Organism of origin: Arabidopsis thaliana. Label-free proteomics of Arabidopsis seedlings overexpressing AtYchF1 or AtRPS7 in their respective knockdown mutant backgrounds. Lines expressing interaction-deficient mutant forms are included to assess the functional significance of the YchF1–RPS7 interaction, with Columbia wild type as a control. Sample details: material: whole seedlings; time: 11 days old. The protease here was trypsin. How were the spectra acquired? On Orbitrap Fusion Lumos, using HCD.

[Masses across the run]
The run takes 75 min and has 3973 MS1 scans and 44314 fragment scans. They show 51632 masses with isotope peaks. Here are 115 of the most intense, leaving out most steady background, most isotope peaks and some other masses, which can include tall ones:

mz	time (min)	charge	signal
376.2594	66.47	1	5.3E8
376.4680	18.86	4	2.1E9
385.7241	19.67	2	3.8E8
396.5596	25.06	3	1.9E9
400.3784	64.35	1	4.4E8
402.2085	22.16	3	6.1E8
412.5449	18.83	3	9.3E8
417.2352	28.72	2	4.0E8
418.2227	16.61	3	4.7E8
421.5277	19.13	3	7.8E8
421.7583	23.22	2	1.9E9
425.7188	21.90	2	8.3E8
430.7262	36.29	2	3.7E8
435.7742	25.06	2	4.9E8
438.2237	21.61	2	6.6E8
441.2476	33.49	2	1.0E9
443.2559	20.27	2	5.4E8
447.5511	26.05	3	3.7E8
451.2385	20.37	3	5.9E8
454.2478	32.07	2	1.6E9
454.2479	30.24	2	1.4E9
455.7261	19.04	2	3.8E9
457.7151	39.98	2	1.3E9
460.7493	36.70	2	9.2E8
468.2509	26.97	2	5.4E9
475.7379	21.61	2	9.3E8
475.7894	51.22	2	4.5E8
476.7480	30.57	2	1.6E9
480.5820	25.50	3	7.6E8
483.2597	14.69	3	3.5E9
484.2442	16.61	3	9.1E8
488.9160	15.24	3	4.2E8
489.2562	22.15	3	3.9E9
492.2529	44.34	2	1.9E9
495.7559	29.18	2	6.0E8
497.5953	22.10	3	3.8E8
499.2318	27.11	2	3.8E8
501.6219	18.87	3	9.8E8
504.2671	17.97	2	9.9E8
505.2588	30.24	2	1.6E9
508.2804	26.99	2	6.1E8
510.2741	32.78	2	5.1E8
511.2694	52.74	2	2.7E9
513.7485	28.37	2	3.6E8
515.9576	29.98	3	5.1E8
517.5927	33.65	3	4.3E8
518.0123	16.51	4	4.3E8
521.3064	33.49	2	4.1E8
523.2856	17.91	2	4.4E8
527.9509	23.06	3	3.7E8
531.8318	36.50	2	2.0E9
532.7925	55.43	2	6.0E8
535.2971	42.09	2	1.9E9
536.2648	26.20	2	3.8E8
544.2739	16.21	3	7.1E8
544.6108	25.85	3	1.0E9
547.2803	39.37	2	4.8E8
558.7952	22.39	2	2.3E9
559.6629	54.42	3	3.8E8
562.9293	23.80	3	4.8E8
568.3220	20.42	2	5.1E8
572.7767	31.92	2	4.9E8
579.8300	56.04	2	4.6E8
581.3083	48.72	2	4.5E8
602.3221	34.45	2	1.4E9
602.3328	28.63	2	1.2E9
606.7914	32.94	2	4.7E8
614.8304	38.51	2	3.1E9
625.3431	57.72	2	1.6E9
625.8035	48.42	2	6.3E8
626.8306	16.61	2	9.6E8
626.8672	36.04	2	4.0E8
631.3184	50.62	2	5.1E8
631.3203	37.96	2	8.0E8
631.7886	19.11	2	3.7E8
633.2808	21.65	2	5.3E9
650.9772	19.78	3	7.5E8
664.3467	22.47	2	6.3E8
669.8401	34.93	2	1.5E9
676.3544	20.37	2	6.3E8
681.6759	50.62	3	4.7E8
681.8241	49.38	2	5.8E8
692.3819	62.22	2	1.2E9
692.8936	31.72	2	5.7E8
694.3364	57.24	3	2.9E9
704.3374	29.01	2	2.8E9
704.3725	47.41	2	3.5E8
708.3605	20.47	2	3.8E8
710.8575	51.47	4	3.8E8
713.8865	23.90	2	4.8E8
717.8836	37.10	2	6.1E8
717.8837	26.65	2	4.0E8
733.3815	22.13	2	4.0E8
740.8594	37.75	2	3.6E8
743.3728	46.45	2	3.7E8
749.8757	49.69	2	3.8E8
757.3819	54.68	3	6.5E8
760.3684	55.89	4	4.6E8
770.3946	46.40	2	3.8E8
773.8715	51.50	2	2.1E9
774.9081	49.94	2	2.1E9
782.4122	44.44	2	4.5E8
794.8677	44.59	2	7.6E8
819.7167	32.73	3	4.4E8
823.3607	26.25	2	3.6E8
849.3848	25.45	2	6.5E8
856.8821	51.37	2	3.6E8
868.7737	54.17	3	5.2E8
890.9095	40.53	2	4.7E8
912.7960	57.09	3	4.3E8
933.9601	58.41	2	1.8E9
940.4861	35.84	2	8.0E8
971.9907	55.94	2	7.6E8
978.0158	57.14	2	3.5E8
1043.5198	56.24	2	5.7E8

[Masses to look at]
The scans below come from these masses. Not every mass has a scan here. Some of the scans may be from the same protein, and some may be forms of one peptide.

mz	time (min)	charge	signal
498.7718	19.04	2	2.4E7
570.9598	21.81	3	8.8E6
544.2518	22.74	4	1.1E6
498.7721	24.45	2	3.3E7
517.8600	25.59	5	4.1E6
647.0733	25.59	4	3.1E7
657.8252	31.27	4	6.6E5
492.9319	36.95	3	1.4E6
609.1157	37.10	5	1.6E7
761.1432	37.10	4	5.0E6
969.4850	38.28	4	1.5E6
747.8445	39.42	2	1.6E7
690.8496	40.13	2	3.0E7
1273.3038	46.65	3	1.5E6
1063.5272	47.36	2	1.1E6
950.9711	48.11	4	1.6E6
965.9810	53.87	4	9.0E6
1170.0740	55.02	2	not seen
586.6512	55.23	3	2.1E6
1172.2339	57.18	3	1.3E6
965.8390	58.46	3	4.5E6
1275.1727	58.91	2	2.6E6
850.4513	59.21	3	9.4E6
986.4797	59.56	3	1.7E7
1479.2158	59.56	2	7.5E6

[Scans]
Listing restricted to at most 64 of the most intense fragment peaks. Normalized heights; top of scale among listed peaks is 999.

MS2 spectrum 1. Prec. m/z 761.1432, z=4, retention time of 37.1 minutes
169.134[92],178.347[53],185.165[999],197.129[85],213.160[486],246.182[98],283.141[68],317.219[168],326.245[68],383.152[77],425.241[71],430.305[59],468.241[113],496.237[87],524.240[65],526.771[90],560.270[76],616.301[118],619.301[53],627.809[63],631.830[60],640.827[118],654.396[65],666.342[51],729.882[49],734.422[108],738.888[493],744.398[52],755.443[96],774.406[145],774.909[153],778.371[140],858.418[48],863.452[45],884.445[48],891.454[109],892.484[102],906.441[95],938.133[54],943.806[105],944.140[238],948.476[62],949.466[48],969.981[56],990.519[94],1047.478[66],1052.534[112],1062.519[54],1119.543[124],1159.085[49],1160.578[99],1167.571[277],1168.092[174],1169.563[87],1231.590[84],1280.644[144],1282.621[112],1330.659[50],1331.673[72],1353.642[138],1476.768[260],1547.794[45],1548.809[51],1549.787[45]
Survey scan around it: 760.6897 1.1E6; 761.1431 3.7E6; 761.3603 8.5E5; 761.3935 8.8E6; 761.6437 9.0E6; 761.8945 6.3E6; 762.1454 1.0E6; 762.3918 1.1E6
Peak assignments: 246.182 y2 +VK | 317.219 y3 +A | 430.305 y4 +I | 654.396 y6 +SH | 755.443 y7 +T | 1052.534 y9 +C[Carbamidomethyl]H | 526.771 y9^2 | 1167.571 y10 +D | 1280.644 y11 +L | 640.827 y11^2 | 1476.768 y13 +PV | 738.888 y13^2 | 1547.794 y14 +A | 774.406 y14^2 | 884.445 y16^2 +GY | 969.981 y18^2 +GN | 943.806 y26^3 | 213.160 b2 +VI | 326.245 b3 +I | 990.519 b9 | 729.882 y13-H2O^2 | 1159.085 y22-NH3^2 | 185.165 a2 | 169.134 internal-PV-CO | 197.129 internal-PV | 283.141 internal-PGQ | 383.152 internal-MNH | 425.241 internal-PVLD | 496.237 internal-IMNH | 774.909 y14^2 isotope | 944.140 y26^3 isotope | 1548.809 y14 isotope
Top candidate: VIIMNHPGQIGNGYAPVLDC[Carbamidomethyl]HTSHIAVK
Probability: 0.99
Also possible: none found

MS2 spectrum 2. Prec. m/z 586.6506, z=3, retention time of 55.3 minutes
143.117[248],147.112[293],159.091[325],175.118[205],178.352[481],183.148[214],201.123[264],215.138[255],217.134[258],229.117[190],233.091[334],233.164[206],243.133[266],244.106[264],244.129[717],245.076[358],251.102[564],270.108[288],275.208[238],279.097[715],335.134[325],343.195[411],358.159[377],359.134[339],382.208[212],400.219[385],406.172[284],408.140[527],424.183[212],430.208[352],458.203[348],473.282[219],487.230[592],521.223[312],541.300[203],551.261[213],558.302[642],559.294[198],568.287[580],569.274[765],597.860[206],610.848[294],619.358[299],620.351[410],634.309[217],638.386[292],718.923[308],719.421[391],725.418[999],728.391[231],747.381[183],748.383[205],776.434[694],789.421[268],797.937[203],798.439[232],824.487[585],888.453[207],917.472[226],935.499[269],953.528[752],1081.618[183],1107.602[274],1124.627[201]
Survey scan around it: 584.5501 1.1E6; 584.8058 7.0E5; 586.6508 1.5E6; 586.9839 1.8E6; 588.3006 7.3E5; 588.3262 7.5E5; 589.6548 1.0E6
Peak assignments: 147.112 y1 +K | 275.208 y2 +K | 638.386 y5 +SYL | 725.418 y6 +S | 824.487 y7 +V | 953.528 y8 +E | 1124.627 y9 +K[Carbamyl] | 619.358 y10^2 +I | 797.937 y13^2 +DEI | 279.097 b2 +YD | 408.140 b3 +E | 521.223 b4 +I | 634.309 b5 +I | 1107.602 y9-NH3 | 610.848 y10-NH3^2 | 789.421 y13-NH3^2 | 251.102 a2 | 358.159 internal-DEI | 382.208 internal-K[Carbamyl]EV-H2O | 400.219 internal-K[Carbamyl]EV | 798.439 y13^2 isotope
Top candidate: YDEIIK[Carbamyl]EVSSYLKK
Probability: 0.90
Also possible: none found

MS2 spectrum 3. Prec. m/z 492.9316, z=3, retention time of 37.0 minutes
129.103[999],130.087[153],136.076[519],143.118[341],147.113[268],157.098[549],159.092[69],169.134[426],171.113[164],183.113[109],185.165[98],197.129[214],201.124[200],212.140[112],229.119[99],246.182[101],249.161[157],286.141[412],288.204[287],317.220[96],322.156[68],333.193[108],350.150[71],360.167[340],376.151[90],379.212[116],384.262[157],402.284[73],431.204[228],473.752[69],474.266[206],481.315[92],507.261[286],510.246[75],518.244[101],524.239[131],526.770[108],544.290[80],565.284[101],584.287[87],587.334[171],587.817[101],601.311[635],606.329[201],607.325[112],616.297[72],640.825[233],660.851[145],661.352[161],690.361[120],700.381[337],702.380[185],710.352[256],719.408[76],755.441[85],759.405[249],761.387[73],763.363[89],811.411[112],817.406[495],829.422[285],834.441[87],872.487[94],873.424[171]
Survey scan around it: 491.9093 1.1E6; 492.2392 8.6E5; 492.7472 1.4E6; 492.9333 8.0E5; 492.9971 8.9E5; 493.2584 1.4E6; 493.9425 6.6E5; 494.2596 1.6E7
Compared with scan 1, the neutral mass is about 1564.77 Da lighter. The peaks in common include that scan's y2, y3, y7, y9^2 and y11^2.
Peak assignments: 147.113 y1 +K | 246.182 y2 +V | 317.220 y3 +A | 755.441 y7 | 526.770 y9^2 +C[Carbamidomethyl]H | 584.287 y10^2 +D | 640.825 y11^2 +L | 690.361 y12^2 +V | 197.129 b2 +PV | 524.239 b9^2 | 616.297 b11^2 +IA | 129.103 y1-H2O | 130.087 y1-NH3 | 169.134 a2
Top candidate: PVLDC[Carbamidomethyl]HTSHIAVK
Probability: 0.90
Also possible: none found

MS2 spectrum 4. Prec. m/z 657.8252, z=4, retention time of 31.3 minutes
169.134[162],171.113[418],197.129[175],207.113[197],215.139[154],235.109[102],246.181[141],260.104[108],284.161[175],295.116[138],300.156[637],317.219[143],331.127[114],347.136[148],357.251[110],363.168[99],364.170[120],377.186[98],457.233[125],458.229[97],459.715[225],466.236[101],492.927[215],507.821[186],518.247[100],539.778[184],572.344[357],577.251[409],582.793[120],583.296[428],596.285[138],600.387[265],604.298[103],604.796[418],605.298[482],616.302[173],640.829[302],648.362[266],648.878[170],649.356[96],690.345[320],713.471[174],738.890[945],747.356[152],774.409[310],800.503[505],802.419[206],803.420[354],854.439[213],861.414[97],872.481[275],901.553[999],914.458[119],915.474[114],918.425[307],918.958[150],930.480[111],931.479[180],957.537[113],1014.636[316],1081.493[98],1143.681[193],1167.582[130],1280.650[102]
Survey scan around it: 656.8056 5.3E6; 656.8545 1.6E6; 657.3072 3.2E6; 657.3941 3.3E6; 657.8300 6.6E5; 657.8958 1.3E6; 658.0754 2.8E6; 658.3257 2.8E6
Peak assignments: 246.181 y2 +VK | 317.219 y3 +A | 1280.650 y11 | 640.829 y11^2 | 738.890 y13^2 +PV | 492.927 y13^3 | 774.409 y14^2 +A | 1167.582 y22^2 | 295.116 b2 +[Carbamyl]-NH | 577.251 b5 +PGQ | 690.345 b6 +I | 747.356 b7 +G | 861.414 b8 +N | 918.425 b9 +G | 459.715 b9^2 | 1081.493 b10 +Y | 364.170 a3
Top candidate: [Carbamyl]-NHPGQIGNGYAPVLDC[Carbamidomethyl]HTSHIAVK
Probability: 0.35
Also possible: anything else - 0.65

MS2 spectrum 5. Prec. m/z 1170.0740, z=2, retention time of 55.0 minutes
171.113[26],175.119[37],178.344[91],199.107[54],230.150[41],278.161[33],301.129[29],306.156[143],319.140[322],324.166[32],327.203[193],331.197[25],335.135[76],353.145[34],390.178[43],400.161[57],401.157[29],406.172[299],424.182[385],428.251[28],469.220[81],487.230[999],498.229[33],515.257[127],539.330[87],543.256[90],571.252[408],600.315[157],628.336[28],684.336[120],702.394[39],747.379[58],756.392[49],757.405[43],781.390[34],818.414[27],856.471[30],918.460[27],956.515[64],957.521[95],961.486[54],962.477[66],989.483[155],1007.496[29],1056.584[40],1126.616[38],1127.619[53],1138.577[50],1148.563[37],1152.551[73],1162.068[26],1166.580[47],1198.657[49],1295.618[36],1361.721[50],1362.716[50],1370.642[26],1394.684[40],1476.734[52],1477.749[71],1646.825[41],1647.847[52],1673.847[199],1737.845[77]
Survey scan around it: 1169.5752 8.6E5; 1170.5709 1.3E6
Peak assignments: 175.119 y1 +R | 539.330 y5 | 702.394 y6 +Y | 918.460 y8 +SE | 1166.580 y10 +TF | 1295.618 y11 +E | 1394.684 y12 +V | 747.379 y13^2 +V | 1737.845 y15 +PM[Oxidation] | 1148.563 y10-H2O | 1476.734 y13-NH3 | 1673.847 y15-CH4SO | 1477.749 y13-NH3 isotope
Top candidate: [Carbamyl]-MTPTKPM[Oxidation]VVETFSEYPPLGR
Probability: 0.30
Also possible: anything else - 0.70

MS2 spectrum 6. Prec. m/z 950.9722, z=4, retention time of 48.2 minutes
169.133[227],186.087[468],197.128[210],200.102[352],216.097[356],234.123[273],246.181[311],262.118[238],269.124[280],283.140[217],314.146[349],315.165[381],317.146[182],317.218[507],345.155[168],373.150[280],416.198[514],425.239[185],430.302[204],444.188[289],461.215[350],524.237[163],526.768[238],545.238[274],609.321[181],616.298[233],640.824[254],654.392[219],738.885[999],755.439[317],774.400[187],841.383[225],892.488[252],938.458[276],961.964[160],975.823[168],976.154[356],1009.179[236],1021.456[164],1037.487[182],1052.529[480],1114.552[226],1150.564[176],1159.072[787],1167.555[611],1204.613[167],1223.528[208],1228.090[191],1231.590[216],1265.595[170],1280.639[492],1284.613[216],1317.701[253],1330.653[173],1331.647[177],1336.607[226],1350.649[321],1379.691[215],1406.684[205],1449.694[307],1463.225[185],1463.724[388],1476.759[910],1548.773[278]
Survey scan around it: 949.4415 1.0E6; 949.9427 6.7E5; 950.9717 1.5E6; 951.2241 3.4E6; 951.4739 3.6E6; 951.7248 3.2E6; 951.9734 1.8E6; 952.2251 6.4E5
Peak assignments: 246.181 y2 +VK | 317.218 y3 +A | 430.302 y4 +I | 654.392 y6 +SH | 755.439 y7 +T | 1052.529 y9 +C[Carbamidomethyl]H | 526.768 y9^2 | 1167.555 y10 +D | 1280.639 y11 +L | 640.824 y11^2 | 1476.759 y13 +PV | 738.885 y13^2 | 774.400 y14^2 +A | 1159.072 y22^2 | 1284.613 y24^2 +NH | 1406.684 y26^2 +IM | 1463.225 y27^2 +I | 975.823 y27^3 | 200.102 b3 +GAA | 314.146 b4 +N | 461.215 b5 +F | 1150.564 y22-NH3^2 | 444.188 b5-NH3 | 545.238 b6-NH3 | 1330.653 b13-NH3 | 1037.487 b21-NH3^2 | 169.133 internal-PV-CO | 186.087 internal-AN | 197.128 internal-PV | 216.097 internal-SQ | 234.123 internal-NF-CO | 262.118 internal-NF | 283.140 internal-PGQ | 315.165 internal-SQV | 317.146 internal-TSQ | 425.239 internal-PVLD | 976.154 y27^3 isotope | 1331.647 b13-NH3 isotope | 1463.724 y27^2 isotope
Top candidate: GAANFTSQVIIMNHPGQIGN[Ammonia-loss]GYAPVLDC[Carbamidomethyl]HTSHIAVK
Probability: 0.40
Also possible: GAANFTSQVIIMNHPGQ[Ammonia-loss]IGNGYAPVLDC[Carbamidomethyl]HTSHIAVK - 0.25; anything else - 0.35
The fragments leave the site open.

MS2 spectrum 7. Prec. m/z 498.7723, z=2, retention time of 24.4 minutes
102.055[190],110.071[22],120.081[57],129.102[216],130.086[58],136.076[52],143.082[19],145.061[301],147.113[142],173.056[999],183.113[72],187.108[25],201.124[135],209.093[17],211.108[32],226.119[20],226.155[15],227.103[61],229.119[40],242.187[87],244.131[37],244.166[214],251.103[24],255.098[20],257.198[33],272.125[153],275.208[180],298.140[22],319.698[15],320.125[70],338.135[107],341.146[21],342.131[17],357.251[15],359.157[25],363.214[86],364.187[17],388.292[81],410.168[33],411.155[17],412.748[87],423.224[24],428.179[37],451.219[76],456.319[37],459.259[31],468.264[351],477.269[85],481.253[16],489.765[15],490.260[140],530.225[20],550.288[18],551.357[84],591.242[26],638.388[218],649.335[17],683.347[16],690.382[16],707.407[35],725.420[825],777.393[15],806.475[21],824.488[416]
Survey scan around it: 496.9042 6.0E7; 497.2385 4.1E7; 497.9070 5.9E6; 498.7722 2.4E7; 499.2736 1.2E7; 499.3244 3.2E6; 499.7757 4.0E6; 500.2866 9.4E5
Against scan 2, the neutral mass is about 761.40 Da lighter. Shared peaks include that scan's y1, y2, y5, y6 and y7.
Peak assignments: 147.113 y1 +K | 275.208 y2 +K | 388.292 y3 +L | 551.357 y4 +Y | 638.388 y5 +S | 319.698 y5^2 | 725.420 y6 +S | 363.214 y6^2 | 824.488 y7 +V | 412.748 y7^2 | 173.056 b1 +[Carbamyl]-E | 272.125 b2 +V | 359.157 b3 +S | 129.102 y1-H2O | 130.086 y1-NH3 | 257.198 y2-H2O | 707.407 y6-H2O | 806.475 y7-H2O | 341.146 b3-H2O | 428.179 b4-H2O | 591.242 b5-H2O | 145.061 a1 | 244.131 a2 | 489.765 p-H2O^2 | 490.260 p-NH3^2 | 187.108 internal-VS | 242.187 internal-LK | 251.103 internal-SY | 320.125 internal-SSY-H2O | 338.135 internal-SSY | 364.187 internal-SYL | 451.219 internal-SSYL | 102.055 E immonium | 136.076 Y immonium
Top candidate: [Carbamyl]-EVSSYLKK
Probability: 0.90
Also possible: none found

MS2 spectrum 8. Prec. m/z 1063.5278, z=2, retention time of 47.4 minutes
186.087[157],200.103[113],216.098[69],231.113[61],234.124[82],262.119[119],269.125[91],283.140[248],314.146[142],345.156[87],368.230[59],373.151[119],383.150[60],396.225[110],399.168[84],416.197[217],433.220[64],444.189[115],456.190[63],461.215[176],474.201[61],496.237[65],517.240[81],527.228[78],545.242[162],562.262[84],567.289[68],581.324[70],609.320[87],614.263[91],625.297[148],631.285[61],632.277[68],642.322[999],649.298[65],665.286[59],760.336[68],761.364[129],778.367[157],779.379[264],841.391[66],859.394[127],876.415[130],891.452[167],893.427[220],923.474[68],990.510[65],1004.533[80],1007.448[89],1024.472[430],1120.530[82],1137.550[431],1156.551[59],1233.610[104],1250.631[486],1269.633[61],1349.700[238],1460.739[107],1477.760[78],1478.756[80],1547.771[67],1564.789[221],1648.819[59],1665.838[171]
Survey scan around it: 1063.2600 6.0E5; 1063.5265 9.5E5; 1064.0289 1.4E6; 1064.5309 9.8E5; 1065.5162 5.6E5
Peak assignments: 642.322 y7 | 779.379 y8 +H | 893.427 y9 +N | 1024.472 y10 +M | 1137.550 y11 +I | 1250.631 y12 +I | 1349.700 y13 +V | 1477.760 y14 +Q | 1564.789 y15 +S | 1665.838 y16 +T | 200.103 b3 +GAA | 314.146 b4 +N | 461.215 b5 +F | 562.262 b6 +T | 649.298 b7 +S | 876.415 b9 +QV | 625.297 y7-NH3 | 1120.530 y11-NH3 | 1460.739 y14-NH3 | 1547.771 y15-NH3 | 1648.819 y16-NH3 | 444.189 b5-NH3 | 631.285 b7-H2O | 859.394 b9-NH3 | 433.220 a5 | 186.087 internal-AN | 216.098 internal-SQ | 234.124 internal-NF-CO | 262.119 internal-NF | 283.140 internal-PGQ | 383.150 internal-MNH | 396.225 internal-PGQI | 496.237 internal-IMNH | 567.289 internal-PGQIGN | 1478.756 y14 isotope
Top candidate: GAANFTSQVIIMNHPGQIGNG
Probability: 0.99
Also possible: none found

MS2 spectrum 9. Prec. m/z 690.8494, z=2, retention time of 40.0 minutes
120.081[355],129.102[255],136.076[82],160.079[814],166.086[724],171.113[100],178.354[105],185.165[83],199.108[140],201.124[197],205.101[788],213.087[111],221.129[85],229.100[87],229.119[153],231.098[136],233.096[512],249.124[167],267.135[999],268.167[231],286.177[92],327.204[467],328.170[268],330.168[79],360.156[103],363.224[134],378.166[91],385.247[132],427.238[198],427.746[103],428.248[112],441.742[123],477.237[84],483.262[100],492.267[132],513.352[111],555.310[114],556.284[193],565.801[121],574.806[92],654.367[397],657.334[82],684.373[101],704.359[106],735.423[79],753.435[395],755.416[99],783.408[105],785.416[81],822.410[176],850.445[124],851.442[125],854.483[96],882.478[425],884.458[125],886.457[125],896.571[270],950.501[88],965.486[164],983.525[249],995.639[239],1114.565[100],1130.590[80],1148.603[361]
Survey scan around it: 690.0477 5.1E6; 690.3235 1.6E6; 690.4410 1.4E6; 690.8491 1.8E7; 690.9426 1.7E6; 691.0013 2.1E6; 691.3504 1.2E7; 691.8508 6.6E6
Peak assignments: 166.086 y1 +F | 267.135 y2 +T | 822.410 y7 | 950.501 y8 +K | 1148.603 y10 +PT | 574.806 y10^2 | 233.096 b2 +MT | 886.457 b8 | 1114.565 b10 +VE | 249.124 y2-H2O | 378.166 y3-H2O | 477.237 y4-H2O | 1130.590 y10-H2O | 565.801 y10-H2O^2 | 205.101 a2 | 327.204 internal-PTK | 328.170 internal-PMV | 330.168 internal-VET | 427.238 internal-PMVV | 428.248 internal-TPTK | 556.284 internal-PMVVE | 654.367 internal-PTKPMV | 657.334 internal-PMVVET | 120.081 F immonium
Top candidate: MTPTKPMVVETF
Probability: 0.99
Also possible: none found

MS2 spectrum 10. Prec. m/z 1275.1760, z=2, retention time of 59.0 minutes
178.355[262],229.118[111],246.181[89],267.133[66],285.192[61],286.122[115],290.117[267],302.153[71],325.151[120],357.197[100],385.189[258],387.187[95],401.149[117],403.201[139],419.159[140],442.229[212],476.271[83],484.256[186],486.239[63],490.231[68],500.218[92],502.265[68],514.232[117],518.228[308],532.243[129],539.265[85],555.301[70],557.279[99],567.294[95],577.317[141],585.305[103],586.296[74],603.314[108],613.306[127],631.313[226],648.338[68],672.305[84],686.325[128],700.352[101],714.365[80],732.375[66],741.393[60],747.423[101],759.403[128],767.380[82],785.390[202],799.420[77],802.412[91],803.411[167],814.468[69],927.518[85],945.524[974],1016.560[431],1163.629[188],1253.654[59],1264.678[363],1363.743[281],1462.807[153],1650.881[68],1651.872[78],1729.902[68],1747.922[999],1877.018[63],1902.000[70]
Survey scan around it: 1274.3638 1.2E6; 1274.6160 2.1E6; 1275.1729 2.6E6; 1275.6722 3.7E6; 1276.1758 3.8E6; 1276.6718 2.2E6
Peak assignments: 246.181 y2 +VK | 476.271 y4 +TE | 577.317 y5 +T | 747.423 y7 +GL | 945.524 y9 +PT | 1016.560 y10 +A | 1163.629 y11 +F | 1264.678 y12 +T | 1363.743 y13 +V | 1462.807 y14 +V | 1650.881 y16 +GM | 1747.922 y17 +P | 229.118 b2 +VE | 387.187 b4 +TG | 518.228 b5 +M | 631.313 b6 +I | 802.412 b7 +K[Carbamyl] | 927.518 y9-H2O | 1729.902 y17-H2O | 1902.000 y18-NH3 | 500.218 b5-H2O | 613.306 b6-H2O | 785.390 b7-NH3 | 490.231 a5 | 603.314 a6 | 285.192 internal-IK[Carbamyl] | 286.122 internal-PGM | 290.117 internal-TGM | 302.153 internal-GMI | 385.189 internal-PGMV | 403.201 internal-TGMI | 419.159 internal-ETGM | 484.256 internal-PGMVV | 585.305 internal-PGMVVT | 1651.872 y16 isotope
Top candidate: VETGMIK[Carbamyl]PGMVVTFAPTGLTTEVK
Probability: 0.90
Also possible: none found

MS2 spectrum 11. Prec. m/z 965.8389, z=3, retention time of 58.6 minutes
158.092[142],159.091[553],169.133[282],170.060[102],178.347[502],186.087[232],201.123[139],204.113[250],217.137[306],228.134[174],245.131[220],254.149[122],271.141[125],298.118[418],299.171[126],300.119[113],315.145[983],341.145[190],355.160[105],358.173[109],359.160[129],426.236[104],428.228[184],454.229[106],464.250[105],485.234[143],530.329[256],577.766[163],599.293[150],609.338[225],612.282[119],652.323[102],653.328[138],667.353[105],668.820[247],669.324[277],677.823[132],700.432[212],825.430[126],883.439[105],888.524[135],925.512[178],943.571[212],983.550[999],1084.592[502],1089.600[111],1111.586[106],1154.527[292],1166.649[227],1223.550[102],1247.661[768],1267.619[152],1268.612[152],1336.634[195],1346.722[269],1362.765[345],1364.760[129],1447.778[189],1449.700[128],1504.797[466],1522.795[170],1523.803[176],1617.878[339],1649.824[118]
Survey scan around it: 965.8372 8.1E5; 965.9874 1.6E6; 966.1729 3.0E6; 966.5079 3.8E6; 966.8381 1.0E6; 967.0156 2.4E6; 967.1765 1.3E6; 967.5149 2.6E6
Peak assignments: 609.338 y5 | 925.512 y8 +TSK | 1166.649 y11 +GAL | 1362.765 y13 +PV | 1522.795 y14 +C[Carbamidomethyl] | 245.131 b2 +LM | 1504.797 y14-H2O | 1617.878 y15-H2O | 217.137 a2 | 1523.803 y14 isotope
Top candidate: LMTSELSGNVIDIC[Carbamidomethyl]PVGALTSKPFAFK
Probability: 0.60
Also possible: anything else - 0.40

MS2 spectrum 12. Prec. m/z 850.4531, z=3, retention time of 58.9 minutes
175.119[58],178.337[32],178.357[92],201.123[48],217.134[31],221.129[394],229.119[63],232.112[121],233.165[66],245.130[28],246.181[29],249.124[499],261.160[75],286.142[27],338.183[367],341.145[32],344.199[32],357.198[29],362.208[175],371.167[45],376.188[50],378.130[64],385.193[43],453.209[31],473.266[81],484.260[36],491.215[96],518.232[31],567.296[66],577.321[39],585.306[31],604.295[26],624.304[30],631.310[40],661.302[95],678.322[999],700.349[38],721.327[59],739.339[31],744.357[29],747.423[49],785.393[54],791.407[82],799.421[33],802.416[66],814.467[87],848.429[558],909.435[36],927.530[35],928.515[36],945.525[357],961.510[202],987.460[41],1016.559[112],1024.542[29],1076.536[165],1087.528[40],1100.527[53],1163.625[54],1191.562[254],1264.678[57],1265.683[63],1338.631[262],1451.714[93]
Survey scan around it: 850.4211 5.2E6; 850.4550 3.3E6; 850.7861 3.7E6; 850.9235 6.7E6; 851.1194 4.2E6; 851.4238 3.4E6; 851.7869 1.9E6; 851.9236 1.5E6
Same neutral mass as scan 10, in a different charge state and at about the same time. Recurring here: scan 10's b7, y2, y5, y7, y9, y10, y11 and y12.
Peak assignments: 246.181 y2 +VK | 577.321 y5 +TTE | 747.423 y7 +GL | 945.525 y9 +PT | 473.266 y9^2 | 1016.559 y10 +A | 1163.625 y11 +F | 1264.678 y12 +T | 229.119 b2 +VE | 518.232 b5 +TGM | 631.310 b6 +I | 802.416 b7 +K[Carbamyl] | 1087.528 b10 +PGM | 785.393 b7-NH3 | 201.123 a2 | 1265.683 y12 isotope
Top candidate: VETGMIK[Carbamyl]PGMVVTFAPTGLTTEVK
Probability: 0.90
Also possible: none found

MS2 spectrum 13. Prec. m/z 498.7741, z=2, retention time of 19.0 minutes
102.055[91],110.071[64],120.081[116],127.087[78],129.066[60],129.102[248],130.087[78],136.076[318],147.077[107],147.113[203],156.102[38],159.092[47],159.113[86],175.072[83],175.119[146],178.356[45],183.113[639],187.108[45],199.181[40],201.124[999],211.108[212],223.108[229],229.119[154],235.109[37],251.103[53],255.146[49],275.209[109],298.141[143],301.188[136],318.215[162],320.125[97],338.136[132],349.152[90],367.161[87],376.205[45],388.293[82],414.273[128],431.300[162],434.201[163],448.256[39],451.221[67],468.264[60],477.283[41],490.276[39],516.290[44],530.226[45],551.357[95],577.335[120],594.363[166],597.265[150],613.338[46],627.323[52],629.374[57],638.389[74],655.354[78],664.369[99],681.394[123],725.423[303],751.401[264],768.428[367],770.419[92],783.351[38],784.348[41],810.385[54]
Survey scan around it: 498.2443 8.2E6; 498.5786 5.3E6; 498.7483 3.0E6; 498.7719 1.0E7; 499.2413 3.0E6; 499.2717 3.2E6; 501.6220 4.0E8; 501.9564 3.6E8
Peak assignments: 147.113 y1 +K | 318.215 y2 +K[Carbamyl] | 431.300 y3 +L | 594.363 y4 +Y | 681.394 y5 +S | 768.428 y6 +S | 229.119 b2 +EV | 129.102 y1-H2O | 130.087 y1-NH3 | 301.188 y2-NH3 | 414.273 y3-NH3 | 577.335 y4-NH3 | 664.369 y5-NH3 | 751.401 y6-NH3 | 376.205 y6-NH3^2 | 211.108 b2-H2O | 298.141 b3-H2O | 102.055 a1 | 201.124 a2 | 147.077 internal-SS-CO | 159.113 internal-VS-CO | 175.072 internal-SS | 187.108 internal-VS | 223.108 internal-SY-CO | 251.103 internal-SY | 320.125 internal-SSY-H2O | 338.136 internal-SSY | 448.256 internal-YLK[Carbamyl] | 451.221 internal-SSYL | 136.076 Y immonium
Top candidate: EVSSYLK[Carbamyl]K
Probability: 0.90
Also possible: none found

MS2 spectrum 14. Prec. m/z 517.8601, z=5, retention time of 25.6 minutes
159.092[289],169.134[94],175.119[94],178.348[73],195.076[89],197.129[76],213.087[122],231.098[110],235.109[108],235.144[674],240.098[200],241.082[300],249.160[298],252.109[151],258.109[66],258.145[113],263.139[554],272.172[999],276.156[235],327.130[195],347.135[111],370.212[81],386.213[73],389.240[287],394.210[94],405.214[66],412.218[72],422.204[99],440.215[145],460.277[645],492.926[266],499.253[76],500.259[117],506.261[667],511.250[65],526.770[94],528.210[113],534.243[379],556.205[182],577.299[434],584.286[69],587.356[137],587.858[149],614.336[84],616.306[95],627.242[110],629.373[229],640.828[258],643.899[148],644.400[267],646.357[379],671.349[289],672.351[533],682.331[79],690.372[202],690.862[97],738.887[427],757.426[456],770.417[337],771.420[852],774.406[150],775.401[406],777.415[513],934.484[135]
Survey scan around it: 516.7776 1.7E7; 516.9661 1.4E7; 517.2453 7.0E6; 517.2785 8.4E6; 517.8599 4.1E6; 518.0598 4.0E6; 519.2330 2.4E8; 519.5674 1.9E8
Relative to scan 1, this peptide measures about 456.28 Da lighter. Recurring here: scan 1's y9^2, y11^2, y13^2 and y14^2. Shifted by that mass: that scan's b9 to 534.243 (b5 here).
Peak assignments: 526.770 y9^2 | 584.286 y10^2 +D | 640.828 y11^2 +L | 738.887 y13^2 +PV | 492.926 y13^3 | 774.406 y14^2 +A | 252.109 b2 +NH | 534.243 b5 +PGQ
Top candidate: NHPGQIGNGYAPVLDC[Carbamidomethyl]HTSHIAVK
Probability: 0.90
Also possible: none found
Probable co-eluting peptide: EEEWALEK (2+), giving 276.156 y2 | 389.240 y3 | 460.277 y4 | 646.357 y5 | 775.401 y6

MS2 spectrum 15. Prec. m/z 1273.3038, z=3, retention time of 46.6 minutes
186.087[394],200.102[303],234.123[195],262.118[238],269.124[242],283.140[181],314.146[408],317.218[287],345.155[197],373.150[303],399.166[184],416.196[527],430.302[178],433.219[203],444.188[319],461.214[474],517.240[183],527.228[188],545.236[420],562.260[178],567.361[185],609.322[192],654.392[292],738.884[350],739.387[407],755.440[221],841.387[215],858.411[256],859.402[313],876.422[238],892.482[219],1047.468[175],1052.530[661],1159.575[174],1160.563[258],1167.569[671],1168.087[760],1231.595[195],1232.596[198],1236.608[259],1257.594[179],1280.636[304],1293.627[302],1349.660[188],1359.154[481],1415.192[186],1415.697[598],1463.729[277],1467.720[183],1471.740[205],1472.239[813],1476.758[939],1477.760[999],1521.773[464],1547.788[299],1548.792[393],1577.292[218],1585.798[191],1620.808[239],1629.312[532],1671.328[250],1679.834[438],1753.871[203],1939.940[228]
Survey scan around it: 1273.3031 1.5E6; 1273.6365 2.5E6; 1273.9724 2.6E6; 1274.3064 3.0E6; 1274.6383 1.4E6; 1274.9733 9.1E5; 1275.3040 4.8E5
Against scan 1, this peptide measures about 776.35 Da heavier. Shared peaks include that scan's y4, y6, y7, y9, y11, y13, y13^2 and y14.
Peak assignments: 317.218 y3 +AVK | 430.302 y4 +I | 567.361 y5 +H | 654.392 y6 +S | 755.440 y7 +T | 1052.530 y9 +C[Carbamidomethyl]H | 1280.636 y11 +LD | 1476.758 y13 +PV | 738.884 y13^2 | 1547.788 y14 +A | 1415.192 y26^2 | 1471.740 y27^2 +I | 200.102 b3 +GAA | 314.146 b4 +N | 461.214 b5 +F | 562.260 b6 +T | 876.422 b9 +SQV | 1349.660 y25-H2O^2 | 444.188 b5-NH3 | 545.236 b6-NH3 | 858.411 b9-H2O | 859.402 b9-NH3 | 1620.808 b16-H2O | 433.219 a5 | 186.087 internal-AN | 234.123 internal-NF-CO | 262.118 internal-NF | 283.140 internal-PGQ | 739.387 y13^2 isotope | 1415.697 y26^2 isotope | 1477.760 y13 isotope | 1548.792 y14 isotope
Top candidate: GAANFTSQVIIMNHPGQIGNGYAPVLDC[Carbamidomethyl]HTSHIAVK
Probability: 0.90
Also possible: none found

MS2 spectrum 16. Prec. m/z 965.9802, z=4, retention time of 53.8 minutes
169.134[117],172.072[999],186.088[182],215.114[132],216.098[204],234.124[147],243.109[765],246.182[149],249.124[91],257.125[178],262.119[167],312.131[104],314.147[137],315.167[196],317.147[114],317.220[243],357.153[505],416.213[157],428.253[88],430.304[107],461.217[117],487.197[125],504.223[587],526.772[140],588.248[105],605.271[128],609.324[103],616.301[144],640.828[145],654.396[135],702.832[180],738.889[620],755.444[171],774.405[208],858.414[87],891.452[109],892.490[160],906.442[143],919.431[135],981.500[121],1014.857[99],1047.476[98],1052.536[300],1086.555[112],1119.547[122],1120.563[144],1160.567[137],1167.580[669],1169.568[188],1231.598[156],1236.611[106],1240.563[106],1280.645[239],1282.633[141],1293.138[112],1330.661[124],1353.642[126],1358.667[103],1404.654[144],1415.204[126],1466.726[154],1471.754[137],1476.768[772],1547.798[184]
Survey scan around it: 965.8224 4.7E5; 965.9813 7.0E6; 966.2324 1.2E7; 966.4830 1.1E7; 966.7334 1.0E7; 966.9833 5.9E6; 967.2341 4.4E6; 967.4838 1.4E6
Relative to scan 15, this peptide measures about 43.00 Da heavier. Recurring here: that scan's y7, y9, y11, y13, y13^2, y14, y26^2 and y27^2. Moved by the same mass: that scan's b3 to 243.109, b4 to 357.153, b5 to 504.223, b6 to 605.271, b9 to 919.431.
Peak assignments: 246.182 y2 +VK | 317.220 y3 +A | 430.304 y4 +I | 654.396 y6 +SH | 755.444 y7 +T | 1052.536 y9 +C[Carbamidomethyl]H | 526.772 y9^2 | 1280.645 y11 +LD | 640.828 y11^2 | 1476.768 y13 +PV | 738.889 y13^2 | 1547.798 y14 +A | 774.405 y14^2 | 1293.138 y24^2 | 1358.667 y25^2 +M | 1415.204 y26^2 +I | 1471.754 y27^2 +I | 981.500 y27^3 | 172.072 b2 +[Carbamyl]-GA | 243.109 b3 +A | 357.153 b4 +N | 504.223 b5 +F | 605.271 b6 +T | 919.431 b9 +SQV | 487.197 b5-NH3 | 588.248 b6-NH3 | 1282.633 b25-NH3^2 | 215.114 a3 | 186.088 internal-AN | 216.098 internal-SQ | 234.124 internal-NF-CO | 249.124 internal-FT | 257.125 internal-AAN | 262.119 internal-NF | 315.167 internal-SQV | 317.147 internal-TSQ | 416.213 internal-TSQV | 428.253 internal-SQVI
Top candidate: [Carbamyl]-GAANFTSQVIIMNHPGQIGNGYAPVLDC[Carbamidomethyl]HTSHIAVK
Probability: 0.90
Also possible: none found

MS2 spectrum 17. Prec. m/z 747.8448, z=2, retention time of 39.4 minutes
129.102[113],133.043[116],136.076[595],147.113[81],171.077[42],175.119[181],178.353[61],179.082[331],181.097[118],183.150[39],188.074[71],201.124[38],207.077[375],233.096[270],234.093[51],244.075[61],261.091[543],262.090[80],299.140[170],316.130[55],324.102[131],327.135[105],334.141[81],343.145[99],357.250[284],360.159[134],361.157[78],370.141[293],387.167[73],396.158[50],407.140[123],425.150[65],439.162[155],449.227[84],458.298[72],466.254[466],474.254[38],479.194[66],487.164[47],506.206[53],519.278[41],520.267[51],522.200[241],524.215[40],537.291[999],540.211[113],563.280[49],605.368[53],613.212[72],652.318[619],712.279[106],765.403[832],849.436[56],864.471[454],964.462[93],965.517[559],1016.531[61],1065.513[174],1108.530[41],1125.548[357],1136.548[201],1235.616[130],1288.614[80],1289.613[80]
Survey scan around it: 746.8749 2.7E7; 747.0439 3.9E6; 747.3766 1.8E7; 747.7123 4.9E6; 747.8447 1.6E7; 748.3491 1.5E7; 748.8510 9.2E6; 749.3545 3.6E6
Peak assignments: 175.119 y1 +R | 466.254 y4 +PGH | 537.291 y5 +A | 652.318 y6 +D | 765.403 y7 +I | 864.471 y8 +V | 965.517 y9 +T | 1125.548 y10 +C[Carbamidomethyl] | 563.280 y10^2 | 1288.614 y11 +Y | 207.077 b1 +[Carbamyl]-Y | 370.141 b2 +Y | 449.227 y4-NH3 | 520.267 y5-NH3 | 474.254 y9-H2O^2 | 1108.530 y10-NH3 | 613.212 b4-H2O | 712.279 b5-H2O | 179.082 a1 | 201.124 internal-TV | 324.102 internal-YC[Carbamidomethyl] | 343.145 internal-C[Carbamidomethyl]TV-H2O | 361.157 internal-C[Carbamidomethyl]TV | 407.140 internal-YC[Carbamidomethyl]T-H2O | 425.150 internal-YC[Carbamidomethyl]T | 524.215 internal-YC[Carbamidomethyl]TV | 133.043 C(cam) immonium | 136.076 Y immonium | 1289.613 y11 isotope
Top candidate: [Carbamyl]-YYC[Carbamidomethyl]TVIDAPGHR
Probability: 0.90
Also possible: none found

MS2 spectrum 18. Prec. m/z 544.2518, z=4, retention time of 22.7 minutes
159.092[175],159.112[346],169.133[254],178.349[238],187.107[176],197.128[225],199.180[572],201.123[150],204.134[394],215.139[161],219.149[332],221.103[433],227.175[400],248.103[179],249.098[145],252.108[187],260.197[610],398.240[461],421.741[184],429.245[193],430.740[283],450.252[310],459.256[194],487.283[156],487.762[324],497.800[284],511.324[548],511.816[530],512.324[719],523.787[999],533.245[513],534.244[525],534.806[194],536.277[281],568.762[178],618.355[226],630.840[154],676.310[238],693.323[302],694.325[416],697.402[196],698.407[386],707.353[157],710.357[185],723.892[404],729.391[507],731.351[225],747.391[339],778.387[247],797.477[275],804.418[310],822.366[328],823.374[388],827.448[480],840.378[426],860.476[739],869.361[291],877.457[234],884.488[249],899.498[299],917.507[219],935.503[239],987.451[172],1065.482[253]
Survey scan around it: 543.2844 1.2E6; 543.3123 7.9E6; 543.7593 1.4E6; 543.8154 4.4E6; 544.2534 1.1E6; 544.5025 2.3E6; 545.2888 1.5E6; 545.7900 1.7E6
Against scan 14, the neutral mass is about 411.29 Da lighter. Shared peaks include that scan's b2 and b5. Moved by the same mass, divided by the ion's charge: scan 14's y13^2 to 533.245 (y9^2 here), y14^2 to 568.762 (y10^2 here).
Peak assignments: 869.361 y7 | 1065.482 y9 +PV | 533.245 y9^2 | 568.762 y10^2 +A | 252.108 b2 +NH | 534.244 b5 +PGQ
Top candidate: NHPGQIGNGYAPVLDC[Carbamidomethyl]HTSH
Probability: 0.85
Also possible: anything else - 0.15

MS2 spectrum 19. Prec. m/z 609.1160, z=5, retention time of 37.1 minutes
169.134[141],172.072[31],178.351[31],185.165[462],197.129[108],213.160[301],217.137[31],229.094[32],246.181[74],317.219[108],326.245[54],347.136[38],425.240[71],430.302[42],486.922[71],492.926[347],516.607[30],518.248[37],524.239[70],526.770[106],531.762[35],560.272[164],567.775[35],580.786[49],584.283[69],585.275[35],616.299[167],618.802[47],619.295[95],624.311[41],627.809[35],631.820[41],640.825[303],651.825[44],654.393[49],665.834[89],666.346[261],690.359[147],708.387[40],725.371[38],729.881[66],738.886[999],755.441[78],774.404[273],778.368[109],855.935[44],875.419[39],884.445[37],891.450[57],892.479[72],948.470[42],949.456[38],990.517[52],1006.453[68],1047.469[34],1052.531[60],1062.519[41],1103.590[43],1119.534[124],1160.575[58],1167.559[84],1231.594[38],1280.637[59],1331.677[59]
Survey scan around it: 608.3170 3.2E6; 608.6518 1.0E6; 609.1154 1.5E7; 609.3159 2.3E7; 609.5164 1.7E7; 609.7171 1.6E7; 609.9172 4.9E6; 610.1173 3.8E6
Same neutral mass as scan 1, at another charge and at about the same time. Shared peaks include scan 1's y9, y9^2, y10, y11, y11^2, y13^2, y14^2 and y16^2.
Peak assignments: 246.181 y2 +VK | 317.219 y3 +A | 430.302 y4 +I | 654.393 y6 +SH | 755.441 y7 +T | 1052.531 y9 +C[Carbamidomethyl]H | 526.770 y9^2 | 1167.559 y10 +D | 584.283 y10^2 | 1280.637 y11 +L | 640.825 y11^2 | 690.359 y12^2 +V | 738.886 y13^2 +P | 492.926 y13^3 | 774.404 y14^2 +A | 516.607 y14^3 | 855.935 y15^2 +Y | 884.445 y16^2 +G | 213.160 b2 +VI | 326.245 b3 +I | 708.387 b6 +MNH | 990.517 b9 +PGQ | 666.346 b13^2 | 631.820 y11-H2O^2 | 729.881 y13-H2O^2 | 185.165 a2 | 169.134 internal-PV-CO | 172.072 internal-GN | 197.129 internal-PV | 229.094 internal-GNG | 425.240 internal-PVLD
Top candidate: VIIMNHPGQIGNGYAPVLDC[Carbamidomethyl]HTSHIAVK
Probability: 0.99
Also possible: none found

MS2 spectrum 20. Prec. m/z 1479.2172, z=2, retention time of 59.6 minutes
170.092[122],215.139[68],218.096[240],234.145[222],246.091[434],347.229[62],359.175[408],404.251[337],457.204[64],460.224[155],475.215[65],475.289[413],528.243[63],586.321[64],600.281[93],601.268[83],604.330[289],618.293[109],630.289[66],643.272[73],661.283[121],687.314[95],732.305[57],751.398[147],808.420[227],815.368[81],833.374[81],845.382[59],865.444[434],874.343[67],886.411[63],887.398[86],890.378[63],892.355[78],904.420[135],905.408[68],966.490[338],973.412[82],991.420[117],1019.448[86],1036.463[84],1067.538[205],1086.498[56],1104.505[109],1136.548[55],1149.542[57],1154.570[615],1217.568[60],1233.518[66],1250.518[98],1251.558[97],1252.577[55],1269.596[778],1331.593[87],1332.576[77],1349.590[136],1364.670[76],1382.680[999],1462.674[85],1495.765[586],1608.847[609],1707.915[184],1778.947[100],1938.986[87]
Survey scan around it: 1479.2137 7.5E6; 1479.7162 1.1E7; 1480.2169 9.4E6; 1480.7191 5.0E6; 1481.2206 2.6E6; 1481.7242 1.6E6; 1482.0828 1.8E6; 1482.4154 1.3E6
Peak assignments: 234.145 y2 +SK | 347.229 y3 +I | 404.251 y4 +G | 475.289 y5 +A | 604.330 y6 +E | 751.398 y7 +F | 808.420 y8 +G | 865.444 y9 +G | 966.490 y10 +T | 1067.538 y11 +T | 1154.570 y12 +S | 1269.596 y13 +D | 1382.680 y14 +I | 1495.765 y15 +I | 1608.847 y16 +L | 1707.915 y17 +V | 1778.947 y18 +A | 1938.986 y19 +C[Carbamidomethyl] | 246.091 b2 +NM | 359.175 b3 +I | 460.224 b4 +T | 618.293 b6 +GT | 904.420 b9 +SQA | 1019.448 b10 +D | 1250.518 b12 +C[Carbamidomethyl]A | 1349.590 b13 +V | 1462.674 b14 +L | 586.321 y6-H2O | 1252.577 y13-NH3 | 1364.670 y14-H2O | 600.281 b6-H2O | 601.268 b6-NH3 | 687.314 b7-H2O | 815.368 b8-H2O | 886.411 b9-H2O | 887.398 b9-NH3 | 218.096 a2 | 215.139 internal-IT
Top candidate: NMITGTSQADC[Carbamidomethyl]AVLIIDSTTGGFEAGISK
Probability: 0.99
Also possible: none found

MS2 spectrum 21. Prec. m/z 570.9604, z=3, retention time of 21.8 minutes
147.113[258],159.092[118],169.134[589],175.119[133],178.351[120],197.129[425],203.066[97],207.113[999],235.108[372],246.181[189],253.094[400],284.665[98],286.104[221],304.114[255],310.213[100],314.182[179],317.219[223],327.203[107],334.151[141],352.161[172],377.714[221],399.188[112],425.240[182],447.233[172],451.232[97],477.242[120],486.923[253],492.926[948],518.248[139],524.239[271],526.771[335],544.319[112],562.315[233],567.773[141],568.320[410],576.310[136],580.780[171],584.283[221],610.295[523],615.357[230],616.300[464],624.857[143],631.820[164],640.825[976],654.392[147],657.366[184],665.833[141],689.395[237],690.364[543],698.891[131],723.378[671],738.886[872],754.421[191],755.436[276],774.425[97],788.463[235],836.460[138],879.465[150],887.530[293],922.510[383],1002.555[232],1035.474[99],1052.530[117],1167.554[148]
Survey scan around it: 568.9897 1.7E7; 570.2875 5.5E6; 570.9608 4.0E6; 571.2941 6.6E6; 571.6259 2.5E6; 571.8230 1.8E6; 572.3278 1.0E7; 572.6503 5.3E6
Compared with scan 3, this peptide measures about 234.09 Da heavier. The peaks in common include that scan's y1, y2, y3, y7, y9^2, y10^2, y11^2 and y12^2.
Peak assignments: 147.113 y1 +K | 246.181 y2 +V | 317.219 y3 +A | 654.392 y6 +SHI | 755.436 y7 +T | 1052.530 y9 +C[Carbamidomethyl]H | 526.771 y9^2 | 1167.554 y10 +D | 584.283 y10^2 | 640.825 y11^2 +L | 690.364 y12^2 +V | 738.886 y13^2 +P | 492.926 y13^3 | 235.108 b2 +YA | 544.319 b5 +PVL | 631.820 y11-H2O^2 | 207.113 a2 | 310.213 internal-PVL | 425.240 internal-PVLD
Top candidate: YAPVLDC[Carbamidomethyl]HTSHIAVK
Probability: 0.99
Also possible: none found

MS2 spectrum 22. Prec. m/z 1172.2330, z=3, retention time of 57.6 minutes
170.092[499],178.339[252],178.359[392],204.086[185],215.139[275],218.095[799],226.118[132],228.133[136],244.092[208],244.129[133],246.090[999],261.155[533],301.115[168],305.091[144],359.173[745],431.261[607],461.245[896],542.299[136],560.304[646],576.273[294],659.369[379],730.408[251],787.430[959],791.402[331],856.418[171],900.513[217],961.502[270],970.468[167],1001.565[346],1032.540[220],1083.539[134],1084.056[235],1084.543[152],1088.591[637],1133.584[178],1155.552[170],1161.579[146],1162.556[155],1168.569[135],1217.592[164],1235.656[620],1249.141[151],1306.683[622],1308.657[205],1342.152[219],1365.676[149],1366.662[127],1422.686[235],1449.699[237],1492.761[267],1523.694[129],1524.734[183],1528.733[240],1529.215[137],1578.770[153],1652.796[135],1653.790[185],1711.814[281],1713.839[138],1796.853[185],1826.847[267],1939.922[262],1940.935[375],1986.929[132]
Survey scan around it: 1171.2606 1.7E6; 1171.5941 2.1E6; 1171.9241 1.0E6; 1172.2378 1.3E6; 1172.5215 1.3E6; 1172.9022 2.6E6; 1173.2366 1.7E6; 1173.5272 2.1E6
Relative to scan 20, this peptide measures about 557.26 Da heavier. Recurring here: that scan's b2 and b3. Shifted by that mass: scan 20's y2 to 791.402 (y7 here), y4 to 961.502 (y9 here), y5 to 1032.540 (y10 here), y6 to 1161.579 (y11 here), y7 to 1308.657 (y12 here).
Peak assignments: 461.245 y4 | 576.273 y5 +D | 791.402 y7 +SK | 961.502 y9 +GI | 1032.540 y10 +A | 1161.579 y11 +E | 1308.657 y12 +F | 1365.676 y13 +G | 1422.686 y14 +G | 1711.814 y17 +STT | 856.418 y17^2 | 1826.847 y18 +D | 1939.922 y19 +I | 970.468 y19^2 | 1083.539 y21^2 +LI | 1578.770 y31^2 | 246.090 b2 +NM | 359.173 b3 +I | 218.095 a2 | 1940.935 y19 isotope
Top candidate: NMITGTSQADC[Carbamidomethyl]AVLIIDSTTGGFEAGISKDGQTR
Probability: 0.90
Also possible: none found
Probable co-eluting peptide: DQGSC[Carbamidomethyl]GSC[Carbamidomethyl]WAFSTIGAVEGINK (2+), giving 244.092 b2 | 261.155 y2 | 301.115 b3 | 431.261 y4 | 560.304 y5 | 659.369 y6 | 730.408 y7 | 787.430 y8 | 900.513 y9 | 1001.565 y10 | 1088.591 y11 | 1235.656 y12 | 1652.796 y15 | 1796.853 y17

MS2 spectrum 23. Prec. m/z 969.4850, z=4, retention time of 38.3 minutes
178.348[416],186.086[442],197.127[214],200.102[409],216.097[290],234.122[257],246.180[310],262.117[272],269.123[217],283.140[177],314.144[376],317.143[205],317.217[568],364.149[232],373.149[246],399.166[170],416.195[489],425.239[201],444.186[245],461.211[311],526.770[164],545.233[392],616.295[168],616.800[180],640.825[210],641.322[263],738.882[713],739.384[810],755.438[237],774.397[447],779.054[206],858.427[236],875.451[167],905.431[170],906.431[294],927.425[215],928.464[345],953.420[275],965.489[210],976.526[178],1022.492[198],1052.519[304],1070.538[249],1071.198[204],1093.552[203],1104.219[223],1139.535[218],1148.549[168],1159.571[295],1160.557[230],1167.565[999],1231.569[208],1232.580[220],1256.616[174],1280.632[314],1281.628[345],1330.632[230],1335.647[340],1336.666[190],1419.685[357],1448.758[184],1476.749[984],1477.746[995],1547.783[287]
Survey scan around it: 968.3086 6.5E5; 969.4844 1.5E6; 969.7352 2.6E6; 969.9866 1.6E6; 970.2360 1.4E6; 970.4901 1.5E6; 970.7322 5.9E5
Peak assignments: no assignments
Top candidate: none found

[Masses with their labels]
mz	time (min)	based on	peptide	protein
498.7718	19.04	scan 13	EVSSYLK[Carbamyl]K	A1
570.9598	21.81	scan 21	YAPVLDC[Carbamidomethyl]HTSHIAVK	A1
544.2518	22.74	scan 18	NHPGQIGNGYAPVLDC[Carbamidomethyl]HTSH	A1
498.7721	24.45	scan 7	[Carbamyl]-EVSSYLKK	A1
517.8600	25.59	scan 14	NHPGQIGNGYAPVLDC[Carbamidomethyl]HTSHIAVK	A1
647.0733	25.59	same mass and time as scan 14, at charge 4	NHPGQIGNGYAPVLDC[Carbamidomethyl]HTSHIAVK	A1
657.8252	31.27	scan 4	[Carbamyl]-NHPGQIGNGYAPVLDC[Carbamidomethyl]HTSHIAVK (only a guess)	A1, if the peptide is right
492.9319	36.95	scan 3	PVLDC[Carbamidomethyl]HTSHIAVK	A1
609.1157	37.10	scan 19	VIIMNHPGQIGNGYAPVLDC[Carbamidomethyl]HTSHIAVK	A1
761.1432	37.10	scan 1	VIIMNHPGQIGNGYAPVLDC[Carbamidomethyl]HTSHIAVK	A1
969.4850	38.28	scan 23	unknown	-
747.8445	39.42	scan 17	[Carbamyl]-YYC[Carbamidomethyl]TVIDAPGHR	A1
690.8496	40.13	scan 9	MTPTKPMVVETF	A1
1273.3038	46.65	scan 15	GAANFTSQVIIMNHPGQIGNGYAPVLDC[Carbamidomethyl]HTSHIAVK	A1
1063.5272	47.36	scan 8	GAANFTSQVIIMNHPGQIGNG	A1
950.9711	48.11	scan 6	GAANFTSQVIIMNHPGQIGN[Ammonia-loss]GYAPVLDC[Carbamidomethyl]HTSHIAVK (only a guess)	A1, if the peptide is right
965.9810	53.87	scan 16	[Carbamyl]-GAANFTSQVIIMNHPGQIGNGYAPVLDC[Carbamidomethyl]HTSHIAVK	A1
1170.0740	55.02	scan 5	[Carbamyl]-MTPTKPM[Oxidation]VVETFSEYPPLGR (only a guess)	A1, if the peptide is right
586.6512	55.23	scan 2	YDEIIK[Carbamyl]EVSSYLKK	A1
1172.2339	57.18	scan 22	NMITGTSQADC[Carbamidomethyl]AVLIIDSTTGGFEAGISKDGQTR	A1
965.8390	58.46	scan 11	LMTSELSGNVIDIC[Carbamidomethyl]PVGALTSKPFAFK (uncertain)	EMB1467, if the peptide is right
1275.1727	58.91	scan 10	VETGMIK[Carbamyl]PGMVVTFAPTGLTTEVK	A1
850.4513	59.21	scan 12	VETGMIK[Carbamyl]PGMVVTFAPTGLTTEVK	A1
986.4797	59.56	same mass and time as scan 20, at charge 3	NMITGTSQADC[Carbamidomethyl]AVLIIDSTTGGFEAGISK	A1
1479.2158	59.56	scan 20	NMITGTSQADC[Carbamidomethyl]AVLIIDSTTGGFEAGISK	A1

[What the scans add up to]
- Scans 1, 2, 3, 7, 8, 9, 10, 12, 13, 14, 15, 16, 17, 18, 19, 20, 21 and 22: 14 peptides of Elongation factor 1-alpha 1 (A1, P0DH99). These scans cover residues 85-96, 101-134, 167-180, 255-278, 324-359 and 392-403 of its 449 residues. Scans 4, 5 and 6 may belong here too.